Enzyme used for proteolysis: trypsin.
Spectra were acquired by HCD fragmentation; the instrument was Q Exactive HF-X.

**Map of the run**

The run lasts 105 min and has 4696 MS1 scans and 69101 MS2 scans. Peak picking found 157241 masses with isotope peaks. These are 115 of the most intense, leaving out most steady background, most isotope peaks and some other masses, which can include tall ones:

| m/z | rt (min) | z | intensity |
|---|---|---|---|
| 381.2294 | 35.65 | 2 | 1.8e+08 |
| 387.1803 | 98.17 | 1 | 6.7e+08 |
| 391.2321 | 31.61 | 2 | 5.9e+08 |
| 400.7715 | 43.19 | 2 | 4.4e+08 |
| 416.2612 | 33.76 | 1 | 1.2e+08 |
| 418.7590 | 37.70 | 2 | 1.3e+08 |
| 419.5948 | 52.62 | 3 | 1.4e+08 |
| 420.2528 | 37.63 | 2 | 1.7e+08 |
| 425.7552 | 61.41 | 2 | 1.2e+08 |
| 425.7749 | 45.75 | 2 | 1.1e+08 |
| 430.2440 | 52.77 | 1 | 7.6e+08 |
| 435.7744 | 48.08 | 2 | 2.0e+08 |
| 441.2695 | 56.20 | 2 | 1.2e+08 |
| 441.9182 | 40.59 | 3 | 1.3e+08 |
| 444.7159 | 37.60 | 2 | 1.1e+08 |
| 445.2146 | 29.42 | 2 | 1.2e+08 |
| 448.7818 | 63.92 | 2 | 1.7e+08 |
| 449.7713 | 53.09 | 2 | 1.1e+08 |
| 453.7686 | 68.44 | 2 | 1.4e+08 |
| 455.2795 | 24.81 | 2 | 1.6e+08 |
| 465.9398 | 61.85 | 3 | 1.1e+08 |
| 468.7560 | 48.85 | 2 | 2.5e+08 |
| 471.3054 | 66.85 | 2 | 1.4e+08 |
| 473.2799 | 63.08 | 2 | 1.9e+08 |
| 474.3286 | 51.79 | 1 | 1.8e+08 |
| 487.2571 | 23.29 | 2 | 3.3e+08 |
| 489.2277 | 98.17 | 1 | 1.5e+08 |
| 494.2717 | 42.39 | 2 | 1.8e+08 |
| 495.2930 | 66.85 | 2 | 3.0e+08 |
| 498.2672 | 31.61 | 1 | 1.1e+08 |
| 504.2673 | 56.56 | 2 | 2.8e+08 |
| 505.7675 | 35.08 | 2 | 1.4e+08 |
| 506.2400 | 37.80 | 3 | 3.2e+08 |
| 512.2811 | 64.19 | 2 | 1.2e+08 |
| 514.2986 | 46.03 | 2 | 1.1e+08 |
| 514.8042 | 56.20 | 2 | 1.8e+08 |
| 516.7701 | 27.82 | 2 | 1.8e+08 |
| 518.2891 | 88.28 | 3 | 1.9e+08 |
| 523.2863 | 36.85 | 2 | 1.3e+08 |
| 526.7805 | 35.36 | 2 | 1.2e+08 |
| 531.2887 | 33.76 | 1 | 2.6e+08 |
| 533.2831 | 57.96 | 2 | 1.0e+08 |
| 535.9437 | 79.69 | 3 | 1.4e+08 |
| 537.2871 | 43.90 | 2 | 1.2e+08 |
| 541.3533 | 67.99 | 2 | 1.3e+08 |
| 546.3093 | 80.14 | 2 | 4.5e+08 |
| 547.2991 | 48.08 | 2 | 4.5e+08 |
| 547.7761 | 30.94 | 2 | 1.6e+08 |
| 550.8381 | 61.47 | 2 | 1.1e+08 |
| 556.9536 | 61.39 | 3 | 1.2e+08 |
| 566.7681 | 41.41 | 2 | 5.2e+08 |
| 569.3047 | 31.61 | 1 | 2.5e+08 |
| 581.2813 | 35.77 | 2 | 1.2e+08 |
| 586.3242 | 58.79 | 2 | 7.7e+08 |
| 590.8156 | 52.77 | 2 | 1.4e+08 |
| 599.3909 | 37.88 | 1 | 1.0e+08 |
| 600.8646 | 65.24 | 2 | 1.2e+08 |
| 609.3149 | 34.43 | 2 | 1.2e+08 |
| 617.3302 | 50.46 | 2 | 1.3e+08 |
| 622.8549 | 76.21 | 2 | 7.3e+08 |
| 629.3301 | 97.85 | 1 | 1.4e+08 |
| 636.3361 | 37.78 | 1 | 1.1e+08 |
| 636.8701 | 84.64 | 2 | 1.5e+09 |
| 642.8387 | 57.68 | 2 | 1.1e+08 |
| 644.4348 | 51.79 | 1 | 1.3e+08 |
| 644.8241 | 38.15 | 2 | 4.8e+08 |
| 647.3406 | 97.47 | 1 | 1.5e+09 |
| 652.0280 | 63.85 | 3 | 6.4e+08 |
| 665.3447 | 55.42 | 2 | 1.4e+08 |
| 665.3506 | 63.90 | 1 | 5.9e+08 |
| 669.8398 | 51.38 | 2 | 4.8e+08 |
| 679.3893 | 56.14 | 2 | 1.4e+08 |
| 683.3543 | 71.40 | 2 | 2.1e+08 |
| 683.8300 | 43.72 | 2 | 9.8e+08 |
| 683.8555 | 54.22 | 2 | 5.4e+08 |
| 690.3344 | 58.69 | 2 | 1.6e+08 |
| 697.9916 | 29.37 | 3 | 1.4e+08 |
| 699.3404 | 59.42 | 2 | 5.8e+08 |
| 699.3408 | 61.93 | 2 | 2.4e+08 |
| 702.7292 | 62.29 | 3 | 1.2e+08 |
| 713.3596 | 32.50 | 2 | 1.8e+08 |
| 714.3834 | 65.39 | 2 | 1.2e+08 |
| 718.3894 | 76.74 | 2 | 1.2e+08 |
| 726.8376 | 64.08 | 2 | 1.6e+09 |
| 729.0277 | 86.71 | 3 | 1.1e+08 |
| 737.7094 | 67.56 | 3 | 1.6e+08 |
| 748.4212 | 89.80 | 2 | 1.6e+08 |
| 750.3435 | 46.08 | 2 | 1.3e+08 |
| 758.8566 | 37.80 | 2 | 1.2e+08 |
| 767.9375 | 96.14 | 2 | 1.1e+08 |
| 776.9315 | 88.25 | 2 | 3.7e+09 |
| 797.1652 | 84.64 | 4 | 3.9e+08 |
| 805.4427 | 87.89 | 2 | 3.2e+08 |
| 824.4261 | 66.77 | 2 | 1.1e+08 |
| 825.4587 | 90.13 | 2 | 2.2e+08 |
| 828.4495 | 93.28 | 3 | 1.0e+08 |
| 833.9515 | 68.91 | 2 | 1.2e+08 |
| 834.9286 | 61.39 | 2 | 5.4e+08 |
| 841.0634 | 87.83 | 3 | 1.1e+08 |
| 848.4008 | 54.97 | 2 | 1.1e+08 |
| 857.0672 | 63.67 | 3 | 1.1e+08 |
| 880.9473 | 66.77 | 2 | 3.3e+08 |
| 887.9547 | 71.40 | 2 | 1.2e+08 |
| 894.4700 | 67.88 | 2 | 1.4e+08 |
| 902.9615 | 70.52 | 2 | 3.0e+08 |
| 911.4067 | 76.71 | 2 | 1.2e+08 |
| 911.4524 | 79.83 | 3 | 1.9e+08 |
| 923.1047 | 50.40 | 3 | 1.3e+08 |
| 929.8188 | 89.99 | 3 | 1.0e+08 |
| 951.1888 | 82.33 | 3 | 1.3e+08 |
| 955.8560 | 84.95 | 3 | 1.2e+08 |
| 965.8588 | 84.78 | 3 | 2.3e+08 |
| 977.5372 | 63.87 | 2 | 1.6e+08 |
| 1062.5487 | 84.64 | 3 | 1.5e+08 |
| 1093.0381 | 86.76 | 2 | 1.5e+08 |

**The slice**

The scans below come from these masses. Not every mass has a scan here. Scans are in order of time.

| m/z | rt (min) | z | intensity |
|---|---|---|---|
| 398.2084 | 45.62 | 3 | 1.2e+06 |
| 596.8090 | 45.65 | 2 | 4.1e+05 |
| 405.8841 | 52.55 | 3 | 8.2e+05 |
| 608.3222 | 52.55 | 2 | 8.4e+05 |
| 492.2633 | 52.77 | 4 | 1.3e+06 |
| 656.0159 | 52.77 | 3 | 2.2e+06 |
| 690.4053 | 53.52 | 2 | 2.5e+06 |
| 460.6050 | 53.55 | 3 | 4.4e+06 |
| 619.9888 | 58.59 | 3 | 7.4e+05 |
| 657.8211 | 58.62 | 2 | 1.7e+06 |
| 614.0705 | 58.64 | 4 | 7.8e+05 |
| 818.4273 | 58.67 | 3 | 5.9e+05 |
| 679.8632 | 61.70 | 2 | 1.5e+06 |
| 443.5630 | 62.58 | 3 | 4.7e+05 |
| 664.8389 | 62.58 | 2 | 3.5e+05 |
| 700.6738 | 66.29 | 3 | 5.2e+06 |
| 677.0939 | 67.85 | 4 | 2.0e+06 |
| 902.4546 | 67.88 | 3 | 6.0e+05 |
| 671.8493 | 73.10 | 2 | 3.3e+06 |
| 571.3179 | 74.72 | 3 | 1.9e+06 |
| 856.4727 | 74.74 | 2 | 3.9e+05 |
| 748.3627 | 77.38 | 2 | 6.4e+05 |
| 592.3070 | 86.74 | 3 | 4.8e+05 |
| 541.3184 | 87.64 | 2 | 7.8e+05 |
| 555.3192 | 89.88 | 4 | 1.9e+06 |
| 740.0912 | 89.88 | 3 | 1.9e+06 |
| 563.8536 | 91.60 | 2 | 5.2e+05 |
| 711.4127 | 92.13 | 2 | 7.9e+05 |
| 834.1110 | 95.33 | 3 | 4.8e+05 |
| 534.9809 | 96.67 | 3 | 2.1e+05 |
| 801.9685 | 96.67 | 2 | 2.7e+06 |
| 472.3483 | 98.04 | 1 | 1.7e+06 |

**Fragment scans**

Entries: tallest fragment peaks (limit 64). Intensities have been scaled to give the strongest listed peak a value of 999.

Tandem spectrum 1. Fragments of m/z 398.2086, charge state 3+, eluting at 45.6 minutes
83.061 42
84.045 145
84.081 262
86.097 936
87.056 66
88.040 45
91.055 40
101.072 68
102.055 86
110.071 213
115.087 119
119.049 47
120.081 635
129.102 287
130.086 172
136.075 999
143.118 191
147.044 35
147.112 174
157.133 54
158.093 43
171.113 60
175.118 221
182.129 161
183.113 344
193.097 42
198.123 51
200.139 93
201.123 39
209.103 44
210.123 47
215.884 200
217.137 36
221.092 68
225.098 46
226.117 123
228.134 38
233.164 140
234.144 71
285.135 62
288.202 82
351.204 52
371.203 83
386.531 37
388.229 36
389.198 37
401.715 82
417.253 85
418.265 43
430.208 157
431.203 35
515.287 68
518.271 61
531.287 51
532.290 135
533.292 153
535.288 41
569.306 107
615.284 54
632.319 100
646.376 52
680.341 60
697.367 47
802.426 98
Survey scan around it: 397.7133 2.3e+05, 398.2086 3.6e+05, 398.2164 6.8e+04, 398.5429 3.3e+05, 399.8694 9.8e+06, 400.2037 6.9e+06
Matched peaks: 147.112 y1 +K; 234.144 y2 +S; 371.203 y3 +H; 518.271 y4 +F; 632.319 y5 +N; 802.426 y7 +GL; 401.715 y7++; 228.134 b2 +QV; 129.102 y1-H2O; 130.086 y1-NH3; 615.284 y5-NH3; 210.123 b2-H2O; 430.208 b4-H2O; 101.072 a1; 200.139 a2; 143.118 int. GL-CO; 171.113 int. GL; 193.097 int. YG-CO; 221.092 int. YG; 225.098 int. HS; 285.135 int. FH; 84.045 immonium Q-NH3; 84.081 immonium K-NH3; 86.097 immonium L/I; 87.056 immonium N; 110.071 immonium H; 120.081 immonium F; 136.075 immonium Y
ID: QVYGLNFHSK
Reliability: 99%
Alternative assignments: none close

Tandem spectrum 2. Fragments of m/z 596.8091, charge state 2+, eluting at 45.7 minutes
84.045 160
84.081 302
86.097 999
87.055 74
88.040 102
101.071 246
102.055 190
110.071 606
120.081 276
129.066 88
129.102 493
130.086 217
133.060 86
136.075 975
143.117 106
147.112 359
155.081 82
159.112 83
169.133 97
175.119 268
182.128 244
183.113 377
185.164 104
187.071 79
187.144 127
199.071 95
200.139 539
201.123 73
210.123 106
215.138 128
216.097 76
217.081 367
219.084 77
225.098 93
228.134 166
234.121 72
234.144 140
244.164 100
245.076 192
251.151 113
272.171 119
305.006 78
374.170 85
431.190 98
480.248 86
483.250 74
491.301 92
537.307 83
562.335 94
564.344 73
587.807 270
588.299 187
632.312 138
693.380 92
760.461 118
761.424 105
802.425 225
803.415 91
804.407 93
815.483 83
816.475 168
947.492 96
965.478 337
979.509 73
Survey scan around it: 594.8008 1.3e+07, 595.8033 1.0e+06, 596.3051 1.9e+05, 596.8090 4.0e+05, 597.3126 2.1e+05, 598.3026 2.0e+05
The same neutral mass as scan 1, in a different charge state and at about the same time. Shared peaks include that scan's b2, y1, y2, y5 and y7.
Matched peaks: 147.112 y1 +K; 234.144 y2 +S; 632.312 y5 +NFH; 802.425 y7 +GL; 965.478 y8 +Y; 483.250 y8++; 228.134 b2 +QV; 480.248 b8++; 129.102 y1-H2O; 130.086 y1-NH3; 210.123 b2-H2O; 374.170 b3-NH3; 431.190 b4-NH3; 804.407 b7-H2O; 101.071 a1; 200.139 a2; 587.807 parent-H2O++; 588.299 parent-NH3++; 225.098 int. HS; 84.045 immonium Q-NH3; 84.081 immonium K-NH3; 86.097 immonium L/I; 87.055 immonium N; 110.071 immonium H; 120.081 immonium F; 136.075 immonium Y
ID: QVYGLNFHSK
Reliability: 95%
Alternative assignments: none close

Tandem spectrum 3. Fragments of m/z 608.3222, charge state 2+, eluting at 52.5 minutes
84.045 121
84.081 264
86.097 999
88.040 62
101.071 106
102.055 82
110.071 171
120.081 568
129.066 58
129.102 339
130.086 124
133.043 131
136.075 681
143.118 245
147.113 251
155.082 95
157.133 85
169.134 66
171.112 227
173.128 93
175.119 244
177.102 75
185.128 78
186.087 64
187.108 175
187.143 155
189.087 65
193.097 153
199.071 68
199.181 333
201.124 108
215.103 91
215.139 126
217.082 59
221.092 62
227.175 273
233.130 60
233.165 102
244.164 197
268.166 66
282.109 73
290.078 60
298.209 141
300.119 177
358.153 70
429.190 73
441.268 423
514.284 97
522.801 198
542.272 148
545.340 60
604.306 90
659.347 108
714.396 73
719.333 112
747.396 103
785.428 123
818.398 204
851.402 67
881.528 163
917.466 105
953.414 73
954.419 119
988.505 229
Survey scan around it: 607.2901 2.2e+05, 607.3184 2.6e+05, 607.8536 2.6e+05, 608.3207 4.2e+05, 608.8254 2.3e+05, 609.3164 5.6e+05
Matched peaks: 147.113 y1 +K; 244.164 y2 +P; 714.396 y6; 785.428 y7 +A; 217.082 b2 +DT; 129.102 y1-H2O; 130.086 y1-NH3; 199.071 b2-H2O; 300.119 b3-H2O; 88.040 a1; 189.087 a2; 358.153 int. GYH; 429.190 int. AGYH; 84.081 immonium K-NH3; 86.097 immonium L/I; 110.071 immonium H; 136.075 immonium Y
ID: DTTIAGYHIPK
Reliability: 95%
Alternative assignments: none close
Likely also present: ILAVVDESNVR, charge 2, m/z 607.84; its peaks: 175.119 y1; 227.175 b2; 604.306 y5; 719.333 y6; 818.398 y7; 917.466 y8; 988.505 y9

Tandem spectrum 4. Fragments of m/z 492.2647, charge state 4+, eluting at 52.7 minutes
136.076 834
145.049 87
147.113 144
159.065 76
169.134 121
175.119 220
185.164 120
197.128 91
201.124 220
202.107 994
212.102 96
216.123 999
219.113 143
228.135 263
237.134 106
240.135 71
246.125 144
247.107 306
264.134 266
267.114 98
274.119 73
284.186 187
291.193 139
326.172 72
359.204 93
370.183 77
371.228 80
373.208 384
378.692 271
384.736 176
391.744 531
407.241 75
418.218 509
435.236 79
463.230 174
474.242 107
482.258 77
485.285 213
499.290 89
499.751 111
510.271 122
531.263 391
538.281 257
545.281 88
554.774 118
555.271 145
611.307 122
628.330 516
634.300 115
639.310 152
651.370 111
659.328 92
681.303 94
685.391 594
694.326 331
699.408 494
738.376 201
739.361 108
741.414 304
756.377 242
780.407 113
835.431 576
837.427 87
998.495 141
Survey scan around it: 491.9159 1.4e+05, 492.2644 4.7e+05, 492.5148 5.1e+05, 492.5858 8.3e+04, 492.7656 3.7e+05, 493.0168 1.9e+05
Matched peaks: 147.113 y1 +K; 373.208 y3 +PE; 510.271 y4 +H; 639.310 y5 +E; 738.376 y6 +V; 835.431 y7 +P; 418.218 y7++; 998.495 y8 +Y; 499.751 y8++; 371.228 b3 +KEL; 499.290 b4 +Q; 628.330 b5 +E; 741.414 b6 +L; 554.774 y9-H2O++; 555.271 y9-NH3++; 240.135 b2-H2O; 482.258 b4-NH3; 611.307 b5-NH3; 837.427 b14-NH3++; 326.172 int. PVE; 463.230 int. PVEH; 136.076 immonium Y
ID: KELQELVQYPVEHPEK
Reliability: 99%
Alternative assignments: none close

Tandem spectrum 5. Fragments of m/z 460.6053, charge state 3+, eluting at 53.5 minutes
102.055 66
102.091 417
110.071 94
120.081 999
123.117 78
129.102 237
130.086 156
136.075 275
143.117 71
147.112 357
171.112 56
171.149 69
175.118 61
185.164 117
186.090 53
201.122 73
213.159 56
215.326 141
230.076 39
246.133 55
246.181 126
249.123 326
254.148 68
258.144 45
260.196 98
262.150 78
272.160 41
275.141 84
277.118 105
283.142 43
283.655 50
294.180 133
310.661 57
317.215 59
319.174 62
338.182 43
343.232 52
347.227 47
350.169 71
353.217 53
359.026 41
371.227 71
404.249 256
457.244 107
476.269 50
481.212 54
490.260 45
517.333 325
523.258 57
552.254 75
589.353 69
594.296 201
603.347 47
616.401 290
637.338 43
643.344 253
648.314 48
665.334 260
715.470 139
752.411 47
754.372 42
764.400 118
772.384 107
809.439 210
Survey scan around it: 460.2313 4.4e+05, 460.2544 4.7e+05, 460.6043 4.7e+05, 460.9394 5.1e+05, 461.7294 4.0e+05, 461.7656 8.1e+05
Matched peaks: 147.112 y1 +K; 246.181 y2 +V; 317.215 y3 +A; 404.249 y4 +S; 517.333 y5 +L; 616.401 y6 +V; 715.470 y7 +V; 201.122 b2 +LS; 338.182 b3 +H; 523.258 b5 +AN; 594.296 b6 +A; 665.334 b7 +A; 764.400 b8 +V; 129.102 y1-H2O; 130.086 y1-NH3; 648.314 b7-NH3; 637.338 a7; 254.148 int. LSA-H2O; 258.144 int. SAV; 272.160 int. LSA; 371.227 int. VLSA; 110.071 immonium H
ID: LSHANAAVVLSAVK
Reliability: 99%
Alternative assignments: none close

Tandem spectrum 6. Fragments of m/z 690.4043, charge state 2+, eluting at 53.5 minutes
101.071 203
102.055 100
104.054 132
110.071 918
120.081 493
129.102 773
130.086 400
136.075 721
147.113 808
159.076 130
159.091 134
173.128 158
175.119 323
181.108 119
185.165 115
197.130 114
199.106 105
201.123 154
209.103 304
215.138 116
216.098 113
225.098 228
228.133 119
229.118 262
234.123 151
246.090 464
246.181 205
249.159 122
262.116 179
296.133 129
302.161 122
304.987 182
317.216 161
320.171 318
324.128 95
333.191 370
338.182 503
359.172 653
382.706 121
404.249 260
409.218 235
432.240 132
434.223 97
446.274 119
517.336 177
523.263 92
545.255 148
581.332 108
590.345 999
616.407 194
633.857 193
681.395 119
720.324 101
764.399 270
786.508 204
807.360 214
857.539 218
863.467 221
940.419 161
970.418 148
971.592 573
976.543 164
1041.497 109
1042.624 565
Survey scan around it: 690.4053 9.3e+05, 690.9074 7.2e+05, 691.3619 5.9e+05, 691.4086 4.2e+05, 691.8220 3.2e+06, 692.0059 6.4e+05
Same neutral mass as scan 5, in a different charge state and at about the same time. The peaks in common include that scan's b5, b8, y1, y2, y3, y4, y5 and y6.
Matched peaks: 147.113 y1 +K; 246.181 y2 +V; 317.216 y3 +A; 404.249 y4 +S; 517.336 y5 +L; 616.407 y6 +V; 786.508 y8 +AV; 857.539 y9 +A; 971.592 y10 +N; 1042.624 y11 +A; 590.345 y12++ +H; 633.857 y13++ +S; 201.123 b2 +LS; 338.182 b3 +H; 409.218 b4 +A; 523.263 b5 +N; 764.399 b8 +AAV; 382.706 b8++; 863.467 b9 +V; 432.240 b9++; 976.543 b10 +L; 129.102 y1-H2O; 130.086 y1-NH3; 581.332 y12-H2O++; 320.171 b3-H2O; 173.128 a2; 681.395 parent-H2O++; 159.076 int. SA; 181.108 int. HA-CO; 209.103 int. HA; 225.098 int. SH; 296.133 int. SHA; 110.071 immonium H
ID: LSHANAAVVLSAVK
Reliability: 99%
Alternative assignments: none close

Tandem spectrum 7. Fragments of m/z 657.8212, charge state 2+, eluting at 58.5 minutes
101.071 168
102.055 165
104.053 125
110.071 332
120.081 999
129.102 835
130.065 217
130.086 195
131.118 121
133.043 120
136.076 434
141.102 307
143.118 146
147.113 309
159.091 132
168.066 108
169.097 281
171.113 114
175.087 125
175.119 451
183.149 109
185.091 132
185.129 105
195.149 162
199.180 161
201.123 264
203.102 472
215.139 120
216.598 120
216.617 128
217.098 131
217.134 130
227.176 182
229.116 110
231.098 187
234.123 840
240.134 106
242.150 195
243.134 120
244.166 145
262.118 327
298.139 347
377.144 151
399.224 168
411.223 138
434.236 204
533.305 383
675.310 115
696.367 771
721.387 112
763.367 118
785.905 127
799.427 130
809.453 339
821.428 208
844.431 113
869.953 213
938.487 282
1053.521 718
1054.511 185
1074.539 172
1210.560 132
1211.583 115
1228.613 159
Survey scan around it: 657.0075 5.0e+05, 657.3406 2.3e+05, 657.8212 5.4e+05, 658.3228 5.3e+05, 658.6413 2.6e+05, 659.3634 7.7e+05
Matched peaks: 175.119 y1 +R; 434.236 y4 +TSA; 533.305 y5 +V; 696.367 y6 +Y; 809.453 y7 +L; 938.487 y8 +E; 1053.521 y9 +D; 262.118 b2 +NF; 377.144 b3 +D; 234.123 a2; 102.055 immonium E; 120.081 immonium F; 136.076 immonium Y
ID: NFDELYVTSAR
Reliability: 99%
Alternative assignments: none close

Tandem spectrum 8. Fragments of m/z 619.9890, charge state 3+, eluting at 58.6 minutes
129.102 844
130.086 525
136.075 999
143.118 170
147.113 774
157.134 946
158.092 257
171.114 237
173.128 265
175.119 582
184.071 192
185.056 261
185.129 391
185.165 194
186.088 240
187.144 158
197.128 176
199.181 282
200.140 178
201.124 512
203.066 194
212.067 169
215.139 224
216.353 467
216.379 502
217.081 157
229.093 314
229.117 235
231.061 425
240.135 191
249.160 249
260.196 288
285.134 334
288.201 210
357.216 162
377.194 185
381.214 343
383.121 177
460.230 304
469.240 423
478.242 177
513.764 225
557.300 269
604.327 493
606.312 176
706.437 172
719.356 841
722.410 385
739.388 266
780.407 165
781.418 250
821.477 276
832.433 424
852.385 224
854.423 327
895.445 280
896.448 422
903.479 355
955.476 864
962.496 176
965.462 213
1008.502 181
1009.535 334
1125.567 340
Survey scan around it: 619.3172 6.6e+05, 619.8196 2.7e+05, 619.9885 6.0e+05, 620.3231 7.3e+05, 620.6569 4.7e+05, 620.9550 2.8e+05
Matched peaks: 147.113 y1 +K; 260.196 y2 +I; 604.327 y5 +TEN; 719.356 y6 +D; 832.433 y7 +I; 903.479 y8 +A; 185.129 b2 +AL; 606.312 b5 +FHH; 377.194 b6++ +F; 854.423 b7 +T; 955.476 b8 +T; 478.242 b8++; 513.764 b9++ +A; 129.102 y1-H2O; 130.086 y1-NH3; 357.216 y3-NH3; 469.240 b8-H2O++; 1008.502 b9-H2O; 157.134 a2
ID: ALFHHFTTAIDTENIK
Reliability: 99%
Alternative assignments: none close

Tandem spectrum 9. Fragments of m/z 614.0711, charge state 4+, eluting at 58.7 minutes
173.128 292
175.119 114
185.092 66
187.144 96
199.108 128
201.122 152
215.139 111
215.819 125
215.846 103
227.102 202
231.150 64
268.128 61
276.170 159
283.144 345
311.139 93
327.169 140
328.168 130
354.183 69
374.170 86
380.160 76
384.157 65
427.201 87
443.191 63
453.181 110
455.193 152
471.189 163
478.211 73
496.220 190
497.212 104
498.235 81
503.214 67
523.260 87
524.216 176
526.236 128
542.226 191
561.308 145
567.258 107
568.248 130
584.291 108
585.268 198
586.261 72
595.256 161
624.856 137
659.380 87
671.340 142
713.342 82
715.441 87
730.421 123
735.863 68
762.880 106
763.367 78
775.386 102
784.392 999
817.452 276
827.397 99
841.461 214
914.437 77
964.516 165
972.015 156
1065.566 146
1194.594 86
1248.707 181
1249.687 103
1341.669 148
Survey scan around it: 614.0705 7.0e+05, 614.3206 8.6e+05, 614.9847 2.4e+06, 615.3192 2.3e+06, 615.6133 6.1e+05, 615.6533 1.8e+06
Matched peaks: 175.119 y1 +R; 715.441 y7; 1248.707 y12; 624.856 y12++; 841.461 y16++; 561.308 y16+++; 972.015 y19++ +SSS; 311.139 b2 +FY; 380.160 b3-H2O; 283.144 a2
ID: FYSISSSPQAHPGEIHATVAVVR
Reliability: 90%
Alternative assignments: none close

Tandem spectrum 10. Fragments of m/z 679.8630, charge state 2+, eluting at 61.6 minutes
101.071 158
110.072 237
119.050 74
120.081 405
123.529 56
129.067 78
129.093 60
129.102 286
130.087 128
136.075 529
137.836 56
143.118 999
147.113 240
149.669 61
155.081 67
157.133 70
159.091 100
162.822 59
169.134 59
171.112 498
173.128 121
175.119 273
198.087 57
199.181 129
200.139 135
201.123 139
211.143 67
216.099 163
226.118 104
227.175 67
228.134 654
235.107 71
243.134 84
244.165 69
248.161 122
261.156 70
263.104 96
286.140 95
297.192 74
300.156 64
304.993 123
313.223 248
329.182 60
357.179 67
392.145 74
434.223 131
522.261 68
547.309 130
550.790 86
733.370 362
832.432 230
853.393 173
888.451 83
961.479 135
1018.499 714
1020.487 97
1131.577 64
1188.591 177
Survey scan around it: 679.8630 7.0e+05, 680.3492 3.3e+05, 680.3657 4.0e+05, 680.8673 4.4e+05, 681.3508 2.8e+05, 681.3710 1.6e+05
Matched peaks: 147.113 y1 +K; 248.161 y2 +T; 434.223 y4 +AD; 547.309 y5 +L; 733.370 y7 +GE; 832.432 y8 +V; 961.479 y9 +E; 1018.499 y10 +G; 1131.577 y11 +I; 1188.591 y12 +G; 171.112 b2 +AV; 228.134 b3 +G; 129.102 y1-H2O; 130.087 y1-NH3; 143.118 a2; 200.139 a3; 243.134 int. EL; 286.140 int. GEV; 300.156 int. IGE
ID: AVGIGEVGELADTK
Reliability: 99%
Alternative assignments: none close

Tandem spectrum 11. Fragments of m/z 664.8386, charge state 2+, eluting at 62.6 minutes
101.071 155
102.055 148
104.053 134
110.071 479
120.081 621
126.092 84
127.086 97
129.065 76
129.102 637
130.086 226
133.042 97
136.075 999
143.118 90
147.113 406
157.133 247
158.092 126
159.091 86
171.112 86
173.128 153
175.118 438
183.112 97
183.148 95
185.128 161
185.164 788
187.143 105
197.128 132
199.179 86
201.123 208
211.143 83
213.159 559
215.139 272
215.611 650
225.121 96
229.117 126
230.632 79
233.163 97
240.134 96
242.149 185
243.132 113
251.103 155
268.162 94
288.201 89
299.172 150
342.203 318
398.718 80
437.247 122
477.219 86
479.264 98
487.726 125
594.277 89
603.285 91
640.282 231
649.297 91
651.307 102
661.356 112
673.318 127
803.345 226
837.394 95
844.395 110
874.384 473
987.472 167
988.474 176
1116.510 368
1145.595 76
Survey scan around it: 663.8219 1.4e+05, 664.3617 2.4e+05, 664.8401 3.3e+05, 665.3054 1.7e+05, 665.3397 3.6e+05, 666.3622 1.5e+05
Matched peaks: 175.118 y1 +R; 477.219 y4 +NMG; 640.282 y5 +Y; 803.345 y6 +Y; 874.384 y7 +A; 987.472 y8 +I; 1116.510 y9 +E; 213.159 b2 +IV; 342.203 b3 +E; 158.092 y1-NH3; 185.164 a2; 102.055 immonium E; 104.053 immonium M; 136.075 immonium Y; 988.474 y8 M+1
ID: IVEIAYYNMGR
Reliability: 99%
Alternative assignments: none close

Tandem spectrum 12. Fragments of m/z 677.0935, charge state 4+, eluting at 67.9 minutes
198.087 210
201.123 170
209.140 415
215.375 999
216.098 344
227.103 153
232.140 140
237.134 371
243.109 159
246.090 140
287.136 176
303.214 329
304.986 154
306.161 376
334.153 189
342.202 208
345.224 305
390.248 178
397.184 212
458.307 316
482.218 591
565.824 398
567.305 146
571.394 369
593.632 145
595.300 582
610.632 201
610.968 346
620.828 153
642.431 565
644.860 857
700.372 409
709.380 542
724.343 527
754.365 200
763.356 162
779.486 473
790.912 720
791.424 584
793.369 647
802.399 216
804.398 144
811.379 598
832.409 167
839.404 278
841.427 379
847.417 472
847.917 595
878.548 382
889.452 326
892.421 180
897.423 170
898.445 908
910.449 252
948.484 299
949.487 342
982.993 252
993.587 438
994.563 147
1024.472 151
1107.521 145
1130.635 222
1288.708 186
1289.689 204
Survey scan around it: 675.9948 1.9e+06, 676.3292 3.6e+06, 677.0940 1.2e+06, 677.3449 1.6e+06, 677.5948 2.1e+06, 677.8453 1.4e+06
Matched peaks: 232.140 y2 +GR; 345.224 y3 +L; 458.307 y4 +I; 571.394 y5 +L; 642.431 y6 +A; 779.486 y7 +H; 390.248 y7++; 878.548 y8 +V; 993.587 y9 +D; 1130.635 y10 +H; 565.824 y10++; 1288.708 y12 +GT; 644.860 y12++; 709.380 y13++ +E; 790.912 y14++ +Y; 841.427 y15++ +T; 898.445 y16++ +N; 237.134 b2 +HV; 482.218 b4 +MN; 595.300 b5 +L; 724.343 b6 +E; 811.379 b7 +S; 910.449 b8 +V; 700.372 y13-H2O++; 889.452 y16-H2O++; 982.993 y18-NH3++; 793.369 b7-H2O; 397.184 b7-H2O++; 892.421 b8-H2O; 1107.521 b10-H2O; 209.140 a2; 567.305 a5; 198.087 int. NT-H2O; 216.098 int. NT; 246.090 int. MN
ID: HVMNLESVNTYEGTHDVHALILGR
Reliability: 99%
Alternative assignments: none close

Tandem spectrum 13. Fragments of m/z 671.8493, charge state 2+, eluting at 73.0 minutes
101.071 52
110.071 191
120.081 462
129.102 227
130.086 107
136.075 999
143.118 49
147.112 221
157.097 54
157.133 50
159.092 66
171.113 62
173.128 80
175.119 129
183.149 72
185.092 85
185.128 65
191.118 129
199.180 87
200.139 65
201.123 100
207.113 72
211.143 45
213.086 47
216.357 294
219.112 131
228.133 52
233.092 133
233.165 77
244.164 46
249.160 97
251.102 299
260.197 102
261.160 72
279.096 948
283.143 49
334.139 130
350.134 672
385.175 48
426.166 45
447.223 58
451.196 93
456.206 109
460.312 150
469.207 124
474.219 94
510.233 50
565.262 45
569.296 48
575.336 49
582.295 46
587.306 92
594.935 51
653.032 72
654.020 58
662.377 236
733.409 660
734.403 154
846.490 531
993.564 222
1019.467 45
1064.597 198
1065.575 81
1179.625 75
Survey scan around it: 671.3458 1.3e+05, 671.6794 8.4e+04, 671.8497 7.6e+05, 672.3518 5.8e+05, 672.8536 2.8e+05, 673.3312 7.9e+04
Matched peaks: 147.112 y1 +K; 260.197 y2 +I; 460.312 y4 +SL; 575.336 y5 +D; 662.377 y6 +S; 733.409 y7 +A; 846.490 y8 +L; 993.564 y9 +F; 1064.597 y10 +A; 1179.625 y11 +D; 279.096 b2 +YD; 350.134 b3 +A; 129.102 y1-H2O; 130.086 y1-NH3; 251.102 a2; 157.133 int. LA-CO; 173.128 int. SL-CO; 185.128 int. LA; 191.118 int. AF-CO; 201.123 int. SL; 219.112 int. AF; 233.165 int. FL-CO; 261.160 int. FL; 334.139 int. DAF; 447.223 int. DAFL; 120.081 immonium F; 136.075 immonium Y
ID: YDAFLASDSLIK
Reliability: 99%
Alternative assignments: none close

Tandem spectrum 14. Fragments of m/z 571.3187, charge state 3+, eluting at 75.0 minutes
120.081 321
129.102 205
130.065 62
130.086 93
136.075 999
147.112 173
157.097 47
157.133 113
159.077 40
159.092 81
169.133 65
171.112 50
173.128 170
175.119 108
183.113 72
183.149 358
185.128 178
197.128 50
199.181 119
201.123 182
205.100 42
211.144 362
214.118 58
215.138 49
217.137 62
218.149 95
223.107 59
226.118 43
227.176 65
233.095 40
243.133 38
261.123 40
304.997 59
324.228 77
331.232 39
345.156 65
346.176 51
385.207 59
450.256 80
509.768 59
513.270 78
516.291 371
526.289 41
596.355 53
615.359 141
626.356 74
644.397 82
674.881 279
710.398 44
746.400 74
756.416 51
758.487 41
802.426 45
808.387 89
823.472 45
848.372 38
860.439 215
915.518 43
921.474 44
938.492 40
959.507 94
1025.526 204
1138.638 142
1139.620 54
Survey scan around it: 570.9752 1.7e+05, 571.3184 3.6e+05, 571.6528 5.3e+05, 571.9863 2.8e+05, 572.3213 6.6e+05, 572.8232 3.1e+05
Matched peaks: 147.112 y1 +K; 218.149 y2 +A; 331.232 y3 +I; 596.355 y5 +HQ; 710.398 y6 +N; 823.472 y7 +L; 938.492 y8 +D; 1025.526 y9 +S; 513.270 y9++; 1138.638 y10 +L; 626.356 y11++ +L; 674.881 y12++ +P; 450.256 y12+++; 756.416 y13++ +Y; 201.123 b2 +LS; 129.102 y1-H2O; 130.086 y1-NH3; 921.474 y8-NH3; 183.113 b2-H2O; 346.176 b3-H2O; 173.128 a2; 157.133 int. IA-CO; 183.149 int. PL-CO; 185.128 int. IA; 199.181 int. LL-CO; 211.144 int. PL; 227.176 int. LL; 261.123 int. YP; 324.228 int. PLL; 526.289 int. PLLSD; 136.075 immonium Y
ID: LSYPLLSDLNHQIAK
Reliability: 99%
Alternative assignments: none close

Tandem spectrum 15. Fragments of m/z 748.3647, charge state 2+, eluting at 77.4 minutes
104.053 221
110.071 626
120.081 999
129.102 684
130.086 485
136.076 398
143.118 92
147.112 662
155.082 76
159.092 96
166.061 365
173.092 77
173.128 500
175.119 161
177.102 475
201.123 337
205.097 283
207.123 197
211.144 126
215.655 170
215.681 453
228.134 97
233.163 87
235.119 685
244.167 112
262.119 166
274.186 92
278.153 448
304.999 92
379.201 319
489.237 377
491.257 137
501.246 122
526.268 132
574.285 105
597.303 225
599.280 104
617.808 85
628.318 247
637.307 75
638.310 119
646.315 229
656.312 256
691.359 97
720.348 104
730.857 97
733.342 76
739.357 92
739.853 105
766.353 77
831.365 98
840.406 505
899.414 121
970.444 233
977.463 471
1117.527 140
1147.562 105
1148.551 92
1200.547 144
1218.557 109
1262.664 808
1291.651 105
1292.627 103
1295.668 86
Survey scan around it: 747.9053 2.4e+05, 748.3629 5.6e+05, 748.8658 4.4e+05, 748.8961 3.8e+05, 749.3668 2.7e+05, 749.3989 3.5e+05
Matched peaks: 147.112 y1 +K; 278.153 y2 +M; 379.201 y3 +T; 526.268 y4 +F; 597.303 y5 +A; 840.406 y7 +GW; 977.463 y8 +H; 489.237 y8++; 1147.562 y10 +GL; 574.285 y10++; 617.808 y11++ +S; 646.315 y12++ +G; 205.097 b2 +GF; 262.119 b3 +G; 656.312 b7; 899.414 b9 +GW; 970.444 b10 +A; 1117.527 b11 +F; 1218.557 b12 +T; 129.102 y1-H2O; 130.086 y1-NH3; 766.353 y6-NH3; 637.307 y12-H2O++; 501.246 b6-H2O; 638.310 b7-H2O; 1200.547 b12-H2O; 177.102 a2; 628.318 a7; 739.357 parent-H2O++; 739.853 parent-NH3++; 104.053 immonium M; 110.071 immonium H; 120.081 immonium F; 159.092 immonium W
ID: GFGSGLHGWAFTMK
Reliability: 99%
Alternative assignments: none close

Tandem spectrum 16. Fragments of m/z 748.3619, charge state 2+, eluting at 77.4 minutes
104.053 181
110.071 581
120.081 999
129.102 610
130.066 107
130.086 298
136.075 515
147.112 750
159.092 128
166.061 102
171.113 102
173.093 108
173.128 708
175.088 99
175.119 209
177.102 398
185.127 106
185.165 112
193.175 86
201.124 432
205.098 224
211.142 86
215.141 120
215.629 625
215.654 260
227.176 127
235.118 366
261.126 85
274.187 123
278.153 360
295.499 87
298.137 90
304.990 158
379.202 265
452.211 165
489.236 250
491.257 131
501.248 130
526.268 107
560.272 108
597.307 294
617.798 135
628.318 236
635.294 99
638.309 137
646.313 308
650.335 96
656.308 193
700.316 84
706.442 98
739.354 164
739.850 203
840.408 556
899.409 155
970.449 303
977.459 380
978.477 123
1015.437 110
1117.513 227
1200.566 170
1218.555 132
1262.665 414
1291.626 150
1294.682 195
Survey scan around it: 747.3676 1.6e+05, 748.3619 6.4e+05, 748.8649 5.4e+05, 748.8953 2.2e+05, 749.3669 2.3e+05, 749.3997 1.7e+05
The same precursor as scan 15 and at about the same time. Shared peaks include that scan's y3, y4, y5, y7, y8, y8++, y11++ and y12++.
Matched peaks: 147.112 y1 +K; 278.153 y2 +M; 379.202 y3 +T; 526.268 y4 +F; 597.307 y5 +A; 840.408 y7 +GW; 977.459 y8 +H; 489.236 y8++; 617.798 y11++ +SGL; 1291.626 y12 +G; 646.313 y12++; 205.098 b2 +GF; 656.308 b7; 899.409 b9 +GW; 970.449 b10 +A; 1117.513 b11 +F; 1218.555 b12 +T; 129.102 y1-H2O; 130.086 y1-NH3; 261.126 y2-NH3; 501.248 b6-H2O; 638.309 b7-H2O; 1200.566 b12-H2O; 177.102 a2; 628.318 a7; 739.354 parent-H2O++; 739.850 parent-NH3++; 171.113 int. GL; 104.053 immonium M; 110.071 immonium H; 120.081 immonium F; 159.092 immonium W
ID: GFGSGLHGWAFTMK
Reliability: 99%
Alternative assignments: none close

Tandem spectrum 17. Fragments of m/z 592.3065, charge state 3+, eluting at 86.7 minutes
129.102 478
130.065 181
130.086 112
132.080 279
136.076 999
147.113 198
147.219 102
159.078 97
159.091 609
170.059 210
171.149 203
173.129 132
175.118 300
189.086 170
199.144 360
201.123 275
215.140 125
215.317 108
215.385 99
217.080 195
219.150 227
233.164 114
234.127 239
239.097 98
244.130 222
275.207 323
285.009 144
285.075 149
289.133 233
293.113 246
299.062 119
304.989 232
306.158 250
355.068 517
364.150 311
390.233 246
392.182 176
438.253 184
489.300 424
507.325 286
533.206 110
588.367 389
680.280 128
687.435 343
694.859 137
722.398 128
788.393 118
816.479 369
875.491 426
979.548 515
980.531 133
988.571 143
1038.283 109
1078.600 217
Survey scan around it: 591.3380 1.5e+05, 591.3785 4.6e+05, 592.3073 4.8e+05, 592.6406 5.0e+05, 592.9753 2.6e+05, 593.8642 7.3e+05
Matched peaks: 147.113 y1 +K; 275.207 y2 +K; 390.233 y3 +D; 489.300 y4 +V; 588.367 y5 +V; 687.435 y6 +V; 816.479 y7 +E; 979.548 y8 +Y; 1078.600 y9 +V; 129.102 y1-H2O; 130.086 y1-NH3; 306.158 a2; 364.150 int. FSE; 392.182 int. VYE; 136.076 immonium Y; 159.091 immonium W
ID: WFSEFVYEVVVDKK
Reliability: 99%
Alternative assignments: none close

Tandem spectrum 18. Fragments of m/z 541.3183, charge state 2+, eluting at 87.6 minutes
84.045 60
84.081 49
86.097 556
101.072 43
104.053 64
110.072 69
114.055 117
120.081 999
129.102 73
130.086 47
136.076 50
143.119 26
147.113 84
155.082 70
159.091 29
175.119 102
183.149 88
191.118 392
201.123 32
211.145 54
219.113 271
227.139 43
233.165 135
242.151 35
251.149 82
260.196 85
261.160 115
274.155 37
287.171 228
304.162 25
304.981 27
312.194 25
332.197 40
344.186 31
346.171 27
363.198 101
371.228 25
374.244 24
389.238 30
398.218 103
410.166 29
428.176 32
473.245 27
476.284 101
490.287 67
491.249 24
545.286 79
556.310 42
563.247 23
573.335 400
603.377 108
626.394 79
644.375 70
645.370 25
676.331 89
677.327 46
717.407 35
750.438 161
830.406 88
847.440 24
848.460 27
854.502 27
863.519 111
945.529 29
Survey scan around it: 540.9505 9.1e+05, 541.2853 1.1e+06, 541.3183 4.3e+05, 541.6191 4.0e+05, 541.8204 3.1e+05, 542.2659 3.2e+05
Matched peaks: 147.113 y1 +K; 260.196 y2 +I; 389.238 y3 +E; 490.287 y4 +T; 603.377 y5 +L; 750.438 y6 +F; 863.519 y7 +L; 219.113 b2 +AF; 332.197 b3 +L; 129.102 y1-H2O; 130.086 y1-NH3; 371.228 y3-H2O; 191.118 a2; 233.165 int. FL-CO; 261.160 int. FL; 374.244 int. LFL; 491.249 int. FLTE; 84.045 immonium E-H2O; 84.081 immonium K-NH3; 86.097 immonium L/I; 120.081 immonium F
ID: AFLFLTEIK
Reliability: 99%
Alternative assignments: none close

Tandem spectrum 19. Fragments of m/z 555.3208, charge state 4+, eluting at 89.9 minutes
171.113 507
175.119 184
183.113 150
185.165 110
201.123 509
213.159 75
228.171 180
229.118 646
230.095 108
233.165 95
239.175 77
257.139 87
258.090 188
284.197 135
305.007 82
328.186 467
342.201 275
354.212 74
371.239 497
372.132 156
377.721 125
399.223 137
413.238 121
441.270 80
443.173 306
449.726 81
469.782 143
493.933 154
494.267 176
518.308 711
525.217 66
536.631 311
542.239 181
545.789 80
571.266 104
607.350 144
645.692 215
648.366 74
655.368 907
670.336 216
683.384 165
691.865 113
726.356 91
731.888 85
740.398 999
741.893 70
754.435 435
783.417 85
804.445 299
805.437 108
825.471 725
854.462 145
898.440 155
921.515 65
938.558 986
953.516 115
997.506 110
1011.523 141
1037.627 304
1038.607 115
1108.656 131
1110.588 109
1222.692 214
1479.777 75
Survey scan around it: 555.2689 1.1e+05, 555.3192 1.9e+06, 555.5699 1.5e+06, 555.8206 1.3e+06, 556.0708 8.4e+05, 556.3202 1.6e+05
Matched peaks: 175.119 y1 +R; 371.239 y3 +PV; 518.308 y4 +F; 655.368 y5 +H; 328.186 y5++; 754.435 y6 +V; 377.721 y6++; 825.471 y7 +A; 413.238 y7++; 938.558 y8 +L; 469.782 y8++; 1037.627 y9 +V; 1108.656 y10 +A; 1222.692 y11 +N; 691.865 y12++ +C[Carbamidomethyl]; 1479.777 y13 +P; 740.398 y13++; 493.933 y13+++; 804.445 y14++ +K; 536.631 y14+++; 607.350 y16+++ +IV; 645.692 y17+++ +D; 683.384 y18+++ +L; 171.113 b2 +GI; 284.197 b3 +L; 399.223 b4 +D; 1110.588 b10; 354.212 y3-NH3; 731.888 y13-NH3++; 185.165 int. IV-CO; 201.123 int. LD-CO; 213.159 int. IV; 228.171 int. VK; 229.118 int. LD; 230.095 int. PC[Carbamidomethyl]-CO; 258.090 int. PC[Carbamidomethyl]; 342.201 int. ILD; 372.132 int. PC[Carbamidomethyl]N; 441.270 int. LDIV; 443.173 int. PC[Carbamidomethyl]NA; 542.239 int. PC[Carbamidomethyl]NAV; 494.267 y13+++ M+1
ID: GILDIVKPC[Carbamidomethyl]NAVLAVHFPVR
Reliability: 99%
Alternative assignments: none close

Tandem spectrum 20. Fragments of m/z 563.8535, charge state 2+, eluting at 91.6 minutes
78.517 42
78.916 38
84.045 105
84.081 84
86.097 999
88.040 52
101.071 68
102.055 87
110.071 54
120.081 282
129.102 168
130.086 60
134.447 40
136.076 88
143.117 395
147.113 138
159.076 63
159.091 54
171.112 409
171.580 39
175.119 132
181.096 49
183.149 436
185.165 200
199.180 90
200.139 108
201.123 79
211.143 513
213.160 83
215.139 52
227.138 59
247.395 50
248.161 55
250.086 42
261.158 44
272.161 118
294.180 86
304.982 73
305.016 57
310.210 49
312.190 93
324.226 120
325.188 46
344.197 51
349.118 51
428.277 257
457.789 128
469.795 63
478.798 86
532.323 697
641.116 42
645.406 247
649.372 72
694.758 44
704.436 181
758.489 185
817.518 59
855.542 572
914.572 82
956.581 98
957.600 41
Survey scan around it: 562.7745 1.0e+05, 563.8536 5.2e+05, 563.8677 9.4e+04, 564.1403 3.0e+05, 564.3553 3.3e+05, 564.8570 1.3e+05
Matched peaks: 175.119 y1 +R; 532.323 y4 +PIF; 645.406 y5 +L; 758.489 y6 +L; 855.542 y7 +P; 428.277 y7++; 956.581 y8 +T; 478.798 y8++; 171.112 b2 +GI; 272.161 b3 +T; 469.795 y8-H2O++; 143.117 a2; 183.149 int. PL-CO; 211.143 int. PL; 215.139 int. IT; 261.158 int. IF; 294.180 int. ITP-H2O; 312.190 int. ITP; 324.226 int. PLL; 86.097 immonium L/I; 120.081 immonium F
ID: GITPLLPIFR
Reliability: 99%
Alternative assignments: none close

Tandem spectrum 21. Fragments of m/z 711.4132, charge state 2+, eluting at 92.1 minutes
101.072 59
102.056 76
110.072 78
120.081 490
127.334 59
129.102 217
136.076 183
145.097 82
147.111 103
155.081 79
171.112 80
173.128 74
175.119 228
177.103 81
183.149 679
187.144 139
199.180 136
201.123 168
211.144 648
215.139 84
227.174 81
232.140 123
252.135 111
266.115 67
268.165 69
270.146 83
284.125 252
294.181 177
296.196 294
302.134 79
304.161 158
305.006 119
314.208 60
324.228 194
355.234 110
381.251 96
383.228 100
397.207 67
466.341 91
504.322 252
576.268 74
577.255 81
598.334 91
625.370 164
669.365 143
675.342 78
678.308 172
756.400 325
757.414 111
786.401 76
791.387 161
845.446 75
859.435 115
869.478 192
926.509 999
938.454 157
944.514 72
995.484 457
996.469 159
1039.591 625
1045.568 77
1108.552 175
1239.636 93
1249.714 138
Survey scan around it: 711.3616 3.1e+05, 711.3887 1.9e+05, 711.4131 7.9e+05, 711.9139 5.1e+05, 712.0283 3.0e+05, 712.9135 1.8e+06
Matched peaks: 175.119 y1 +R; 598.334 y4 +FYL; 669.365 y5 +A; 756.400 y6 +S; 869.478 y7 +L; 926.509 y8 +G; 1039.591 y9 +L; 1249.714 y11 +PL; 625.370 y11++; 270.146 b3 +ATP; 383.228 b4 +L; 155.081 b2-H2O; 252.135 b3-H2O; 145.097 a2; 355.234 a4; 324.228 int. PLL; 381.251 int. PLLG; 120.081 immonium F; 136.076 immonium Y
ID: ATPLLGLSAFYLR
Reliability: 99%
Alternative assignments: none close

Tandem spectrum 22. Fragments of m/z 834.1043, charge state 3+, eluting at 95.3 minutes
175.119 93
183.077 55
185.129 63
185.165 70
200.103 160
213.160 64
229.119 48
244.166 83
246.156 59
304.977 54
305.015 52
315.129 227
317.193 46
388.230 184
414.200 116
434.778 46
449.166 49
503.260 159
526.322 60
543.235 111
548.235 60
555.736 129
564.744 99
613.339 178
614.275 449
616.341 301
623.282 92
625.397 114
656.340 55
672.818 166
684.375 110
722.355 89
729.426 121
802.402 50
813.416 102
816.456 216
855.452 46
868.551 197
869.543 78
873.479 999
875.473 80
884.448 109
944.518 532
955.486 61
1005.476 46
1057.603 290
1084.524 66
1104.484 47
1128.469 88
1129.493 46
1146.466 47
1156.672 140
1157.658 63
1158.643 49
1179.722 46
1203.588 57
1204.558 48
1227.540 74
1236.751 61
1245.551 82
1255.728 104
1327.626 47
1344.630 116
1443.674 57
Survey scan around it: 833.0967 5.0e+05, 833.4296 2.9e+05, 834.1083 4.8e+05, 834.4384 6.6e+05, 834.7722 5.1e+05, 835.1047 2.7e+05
Matched peaks: 175.119 y1 +R; 246.156 y2 +A; 317.193 y3 +A; 388.230 y4 +A; 503.260 y5 +D; 616.341 y6 +L; 729.426 y7 +L; 816.456 y8 +S; 873.479 y9 +G; 944.518 y10 +A; 1057.603 y11 +I; 1156.672 y12 +V; 1255.728 y13 +V; 200.103 b2 +AQ; 315.129 b3 +D; 414.200 b4 +V; 543.235 b5 +E; 614.275 b6 +A; 1245.551 b13; 1344.630 b14 +V; 183.077 b2-NH3; 1128.469 b12-H2O; 1227.540 b13-H2O; 185.129 int. IA; 185.165 int. VI-CO; 213.160 int. VI; 229.119 int. VE
ID: AQDVEAGDGTTTVVVIAGSLLDAAAR
Reliability: 99%
Alternative assignments: none close

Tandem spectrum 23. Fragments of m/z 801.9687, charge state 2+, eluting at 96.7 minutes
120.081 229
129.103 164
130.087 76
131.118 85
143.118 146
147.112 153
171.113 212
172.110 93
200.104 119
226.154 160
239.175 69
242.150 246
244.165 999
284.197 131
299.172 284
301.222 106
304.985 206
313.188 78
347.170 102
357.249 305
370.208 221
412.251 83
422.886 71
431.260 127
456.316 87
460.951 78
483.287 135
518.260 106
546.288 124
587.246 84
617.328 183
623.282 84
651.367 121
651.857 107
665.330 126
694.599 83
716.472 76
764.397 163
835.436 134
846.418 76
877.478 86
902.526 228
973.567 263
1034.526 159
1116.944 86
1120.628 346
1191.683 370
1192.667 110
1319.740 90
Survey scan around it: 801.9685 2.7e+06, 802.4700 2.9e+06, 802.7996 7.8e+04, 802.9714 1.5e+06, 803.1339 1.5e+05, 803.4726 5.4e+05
Matched peaks: 147.112 y1 +K; 244.165 y2 +P; 357.249 y3 +I; 456.316 y4 +V; 716.472 y6 +FL; 902.526 y8 +DA; 973.567 y9 +A; 1120.628 y10 +F; 1191.683 y11 +A; 1319.740 y12 +Q; 171.113 b2 +LG; 284.197 b3 +I; 412.251 b4 +Q; 483.287 b5 +A; 1034.526 b10; 129.103 y1-H2O; 130.087 y1-NH3; 226.154 y2-H2O; 651.367 y12-H2O++; 651.857 y12-NH3++; 143.118 a2; 200.104 int. QA; 242.150 int. IQ; 299.172 int. GIQ; 313.188 int. IQA; 347.170 int. QAF; 370.208 int. GIQA; 120.081 immonium F
ID: LGIQAFADAFLVIPK
Reliability: 99%
Alternative assignments: none close

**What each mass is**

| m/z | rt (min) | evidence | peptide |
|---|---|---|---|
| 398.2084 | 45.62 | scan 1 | QVYGLNFHSK |
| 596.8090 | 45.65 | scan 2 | QVYGLNFHSK |
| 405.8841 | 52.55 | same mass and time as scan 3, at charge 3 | DTTIAGYHIPK |
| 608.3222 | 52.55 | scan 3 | DTTIAGYHIPK |
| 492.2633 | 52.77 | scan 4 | KELQELVQYPVEHPEK |
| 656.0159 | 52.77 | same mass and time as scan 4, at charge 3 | KELQELVQYPVEHPEK |
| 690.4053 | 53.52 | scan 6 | LSHANAAVVLSAVK |
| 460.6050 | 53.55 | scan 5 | LSHANAAVVLSAVK |
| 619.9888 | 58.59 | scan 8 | ALFHHFTTAIDTENIK |
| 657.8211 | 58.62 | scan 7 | NFDELYVTSAR |
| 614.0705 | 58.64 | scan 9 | FYSISSSPQAHPGEIHATVAVVR |
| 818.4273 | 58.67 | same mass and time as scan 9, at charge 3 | FYSISSSPQAHPGEIHATVAVVR |
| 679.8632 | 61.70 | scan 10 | AVGIGEVGELADTK |
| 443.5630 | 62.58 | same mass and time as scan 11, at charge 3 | IVEIAYYNMGR |
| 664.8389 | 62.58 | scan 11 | IVEIAYYNMGR |
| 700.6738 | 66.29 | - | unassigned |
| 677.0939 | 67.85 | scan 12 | HVMNLESVNTYEGTHDVHALILGR |
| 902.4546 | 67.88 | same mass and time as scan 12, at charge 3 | HVMNLESVNTYEGTHDVHALILGR |
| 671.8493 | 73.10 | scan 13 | YDAFLASDSLIK |
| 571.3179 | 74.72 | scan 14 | LSYPLLSDLNHQIAK |
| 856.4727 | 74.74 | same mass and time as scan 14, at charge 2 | LSYPLLSDLNHQIAK |
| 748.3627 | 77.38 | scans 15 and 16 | GFGSGLHGWAFTMK |
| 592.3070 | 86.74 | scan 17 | WFSEFVYEVVVDKK |
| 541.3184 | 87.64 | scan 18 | AFLFLTEIK |
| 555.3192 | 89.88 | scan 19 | GILDIVKPC[Carbamidomethyl]NAVLAVHFPVR |
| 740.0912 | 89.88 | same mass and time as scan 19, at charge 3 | GILDIVKPC[Carbamidomethyl]NAVLAVHFPVR |
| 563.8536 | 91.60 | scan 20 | GITPLLPIFR |
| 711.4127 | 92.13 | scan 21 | ATPLLGLSAFYLR |
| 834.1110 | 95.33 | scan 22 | AQDVEAGDGTTTVVVIAGSLLDAAAR |
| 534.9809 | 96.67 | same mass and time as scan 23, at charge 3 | LGIQAFADAFLVIPK |
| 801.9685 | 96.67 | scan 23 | LGIQAFADAFLVIPK |
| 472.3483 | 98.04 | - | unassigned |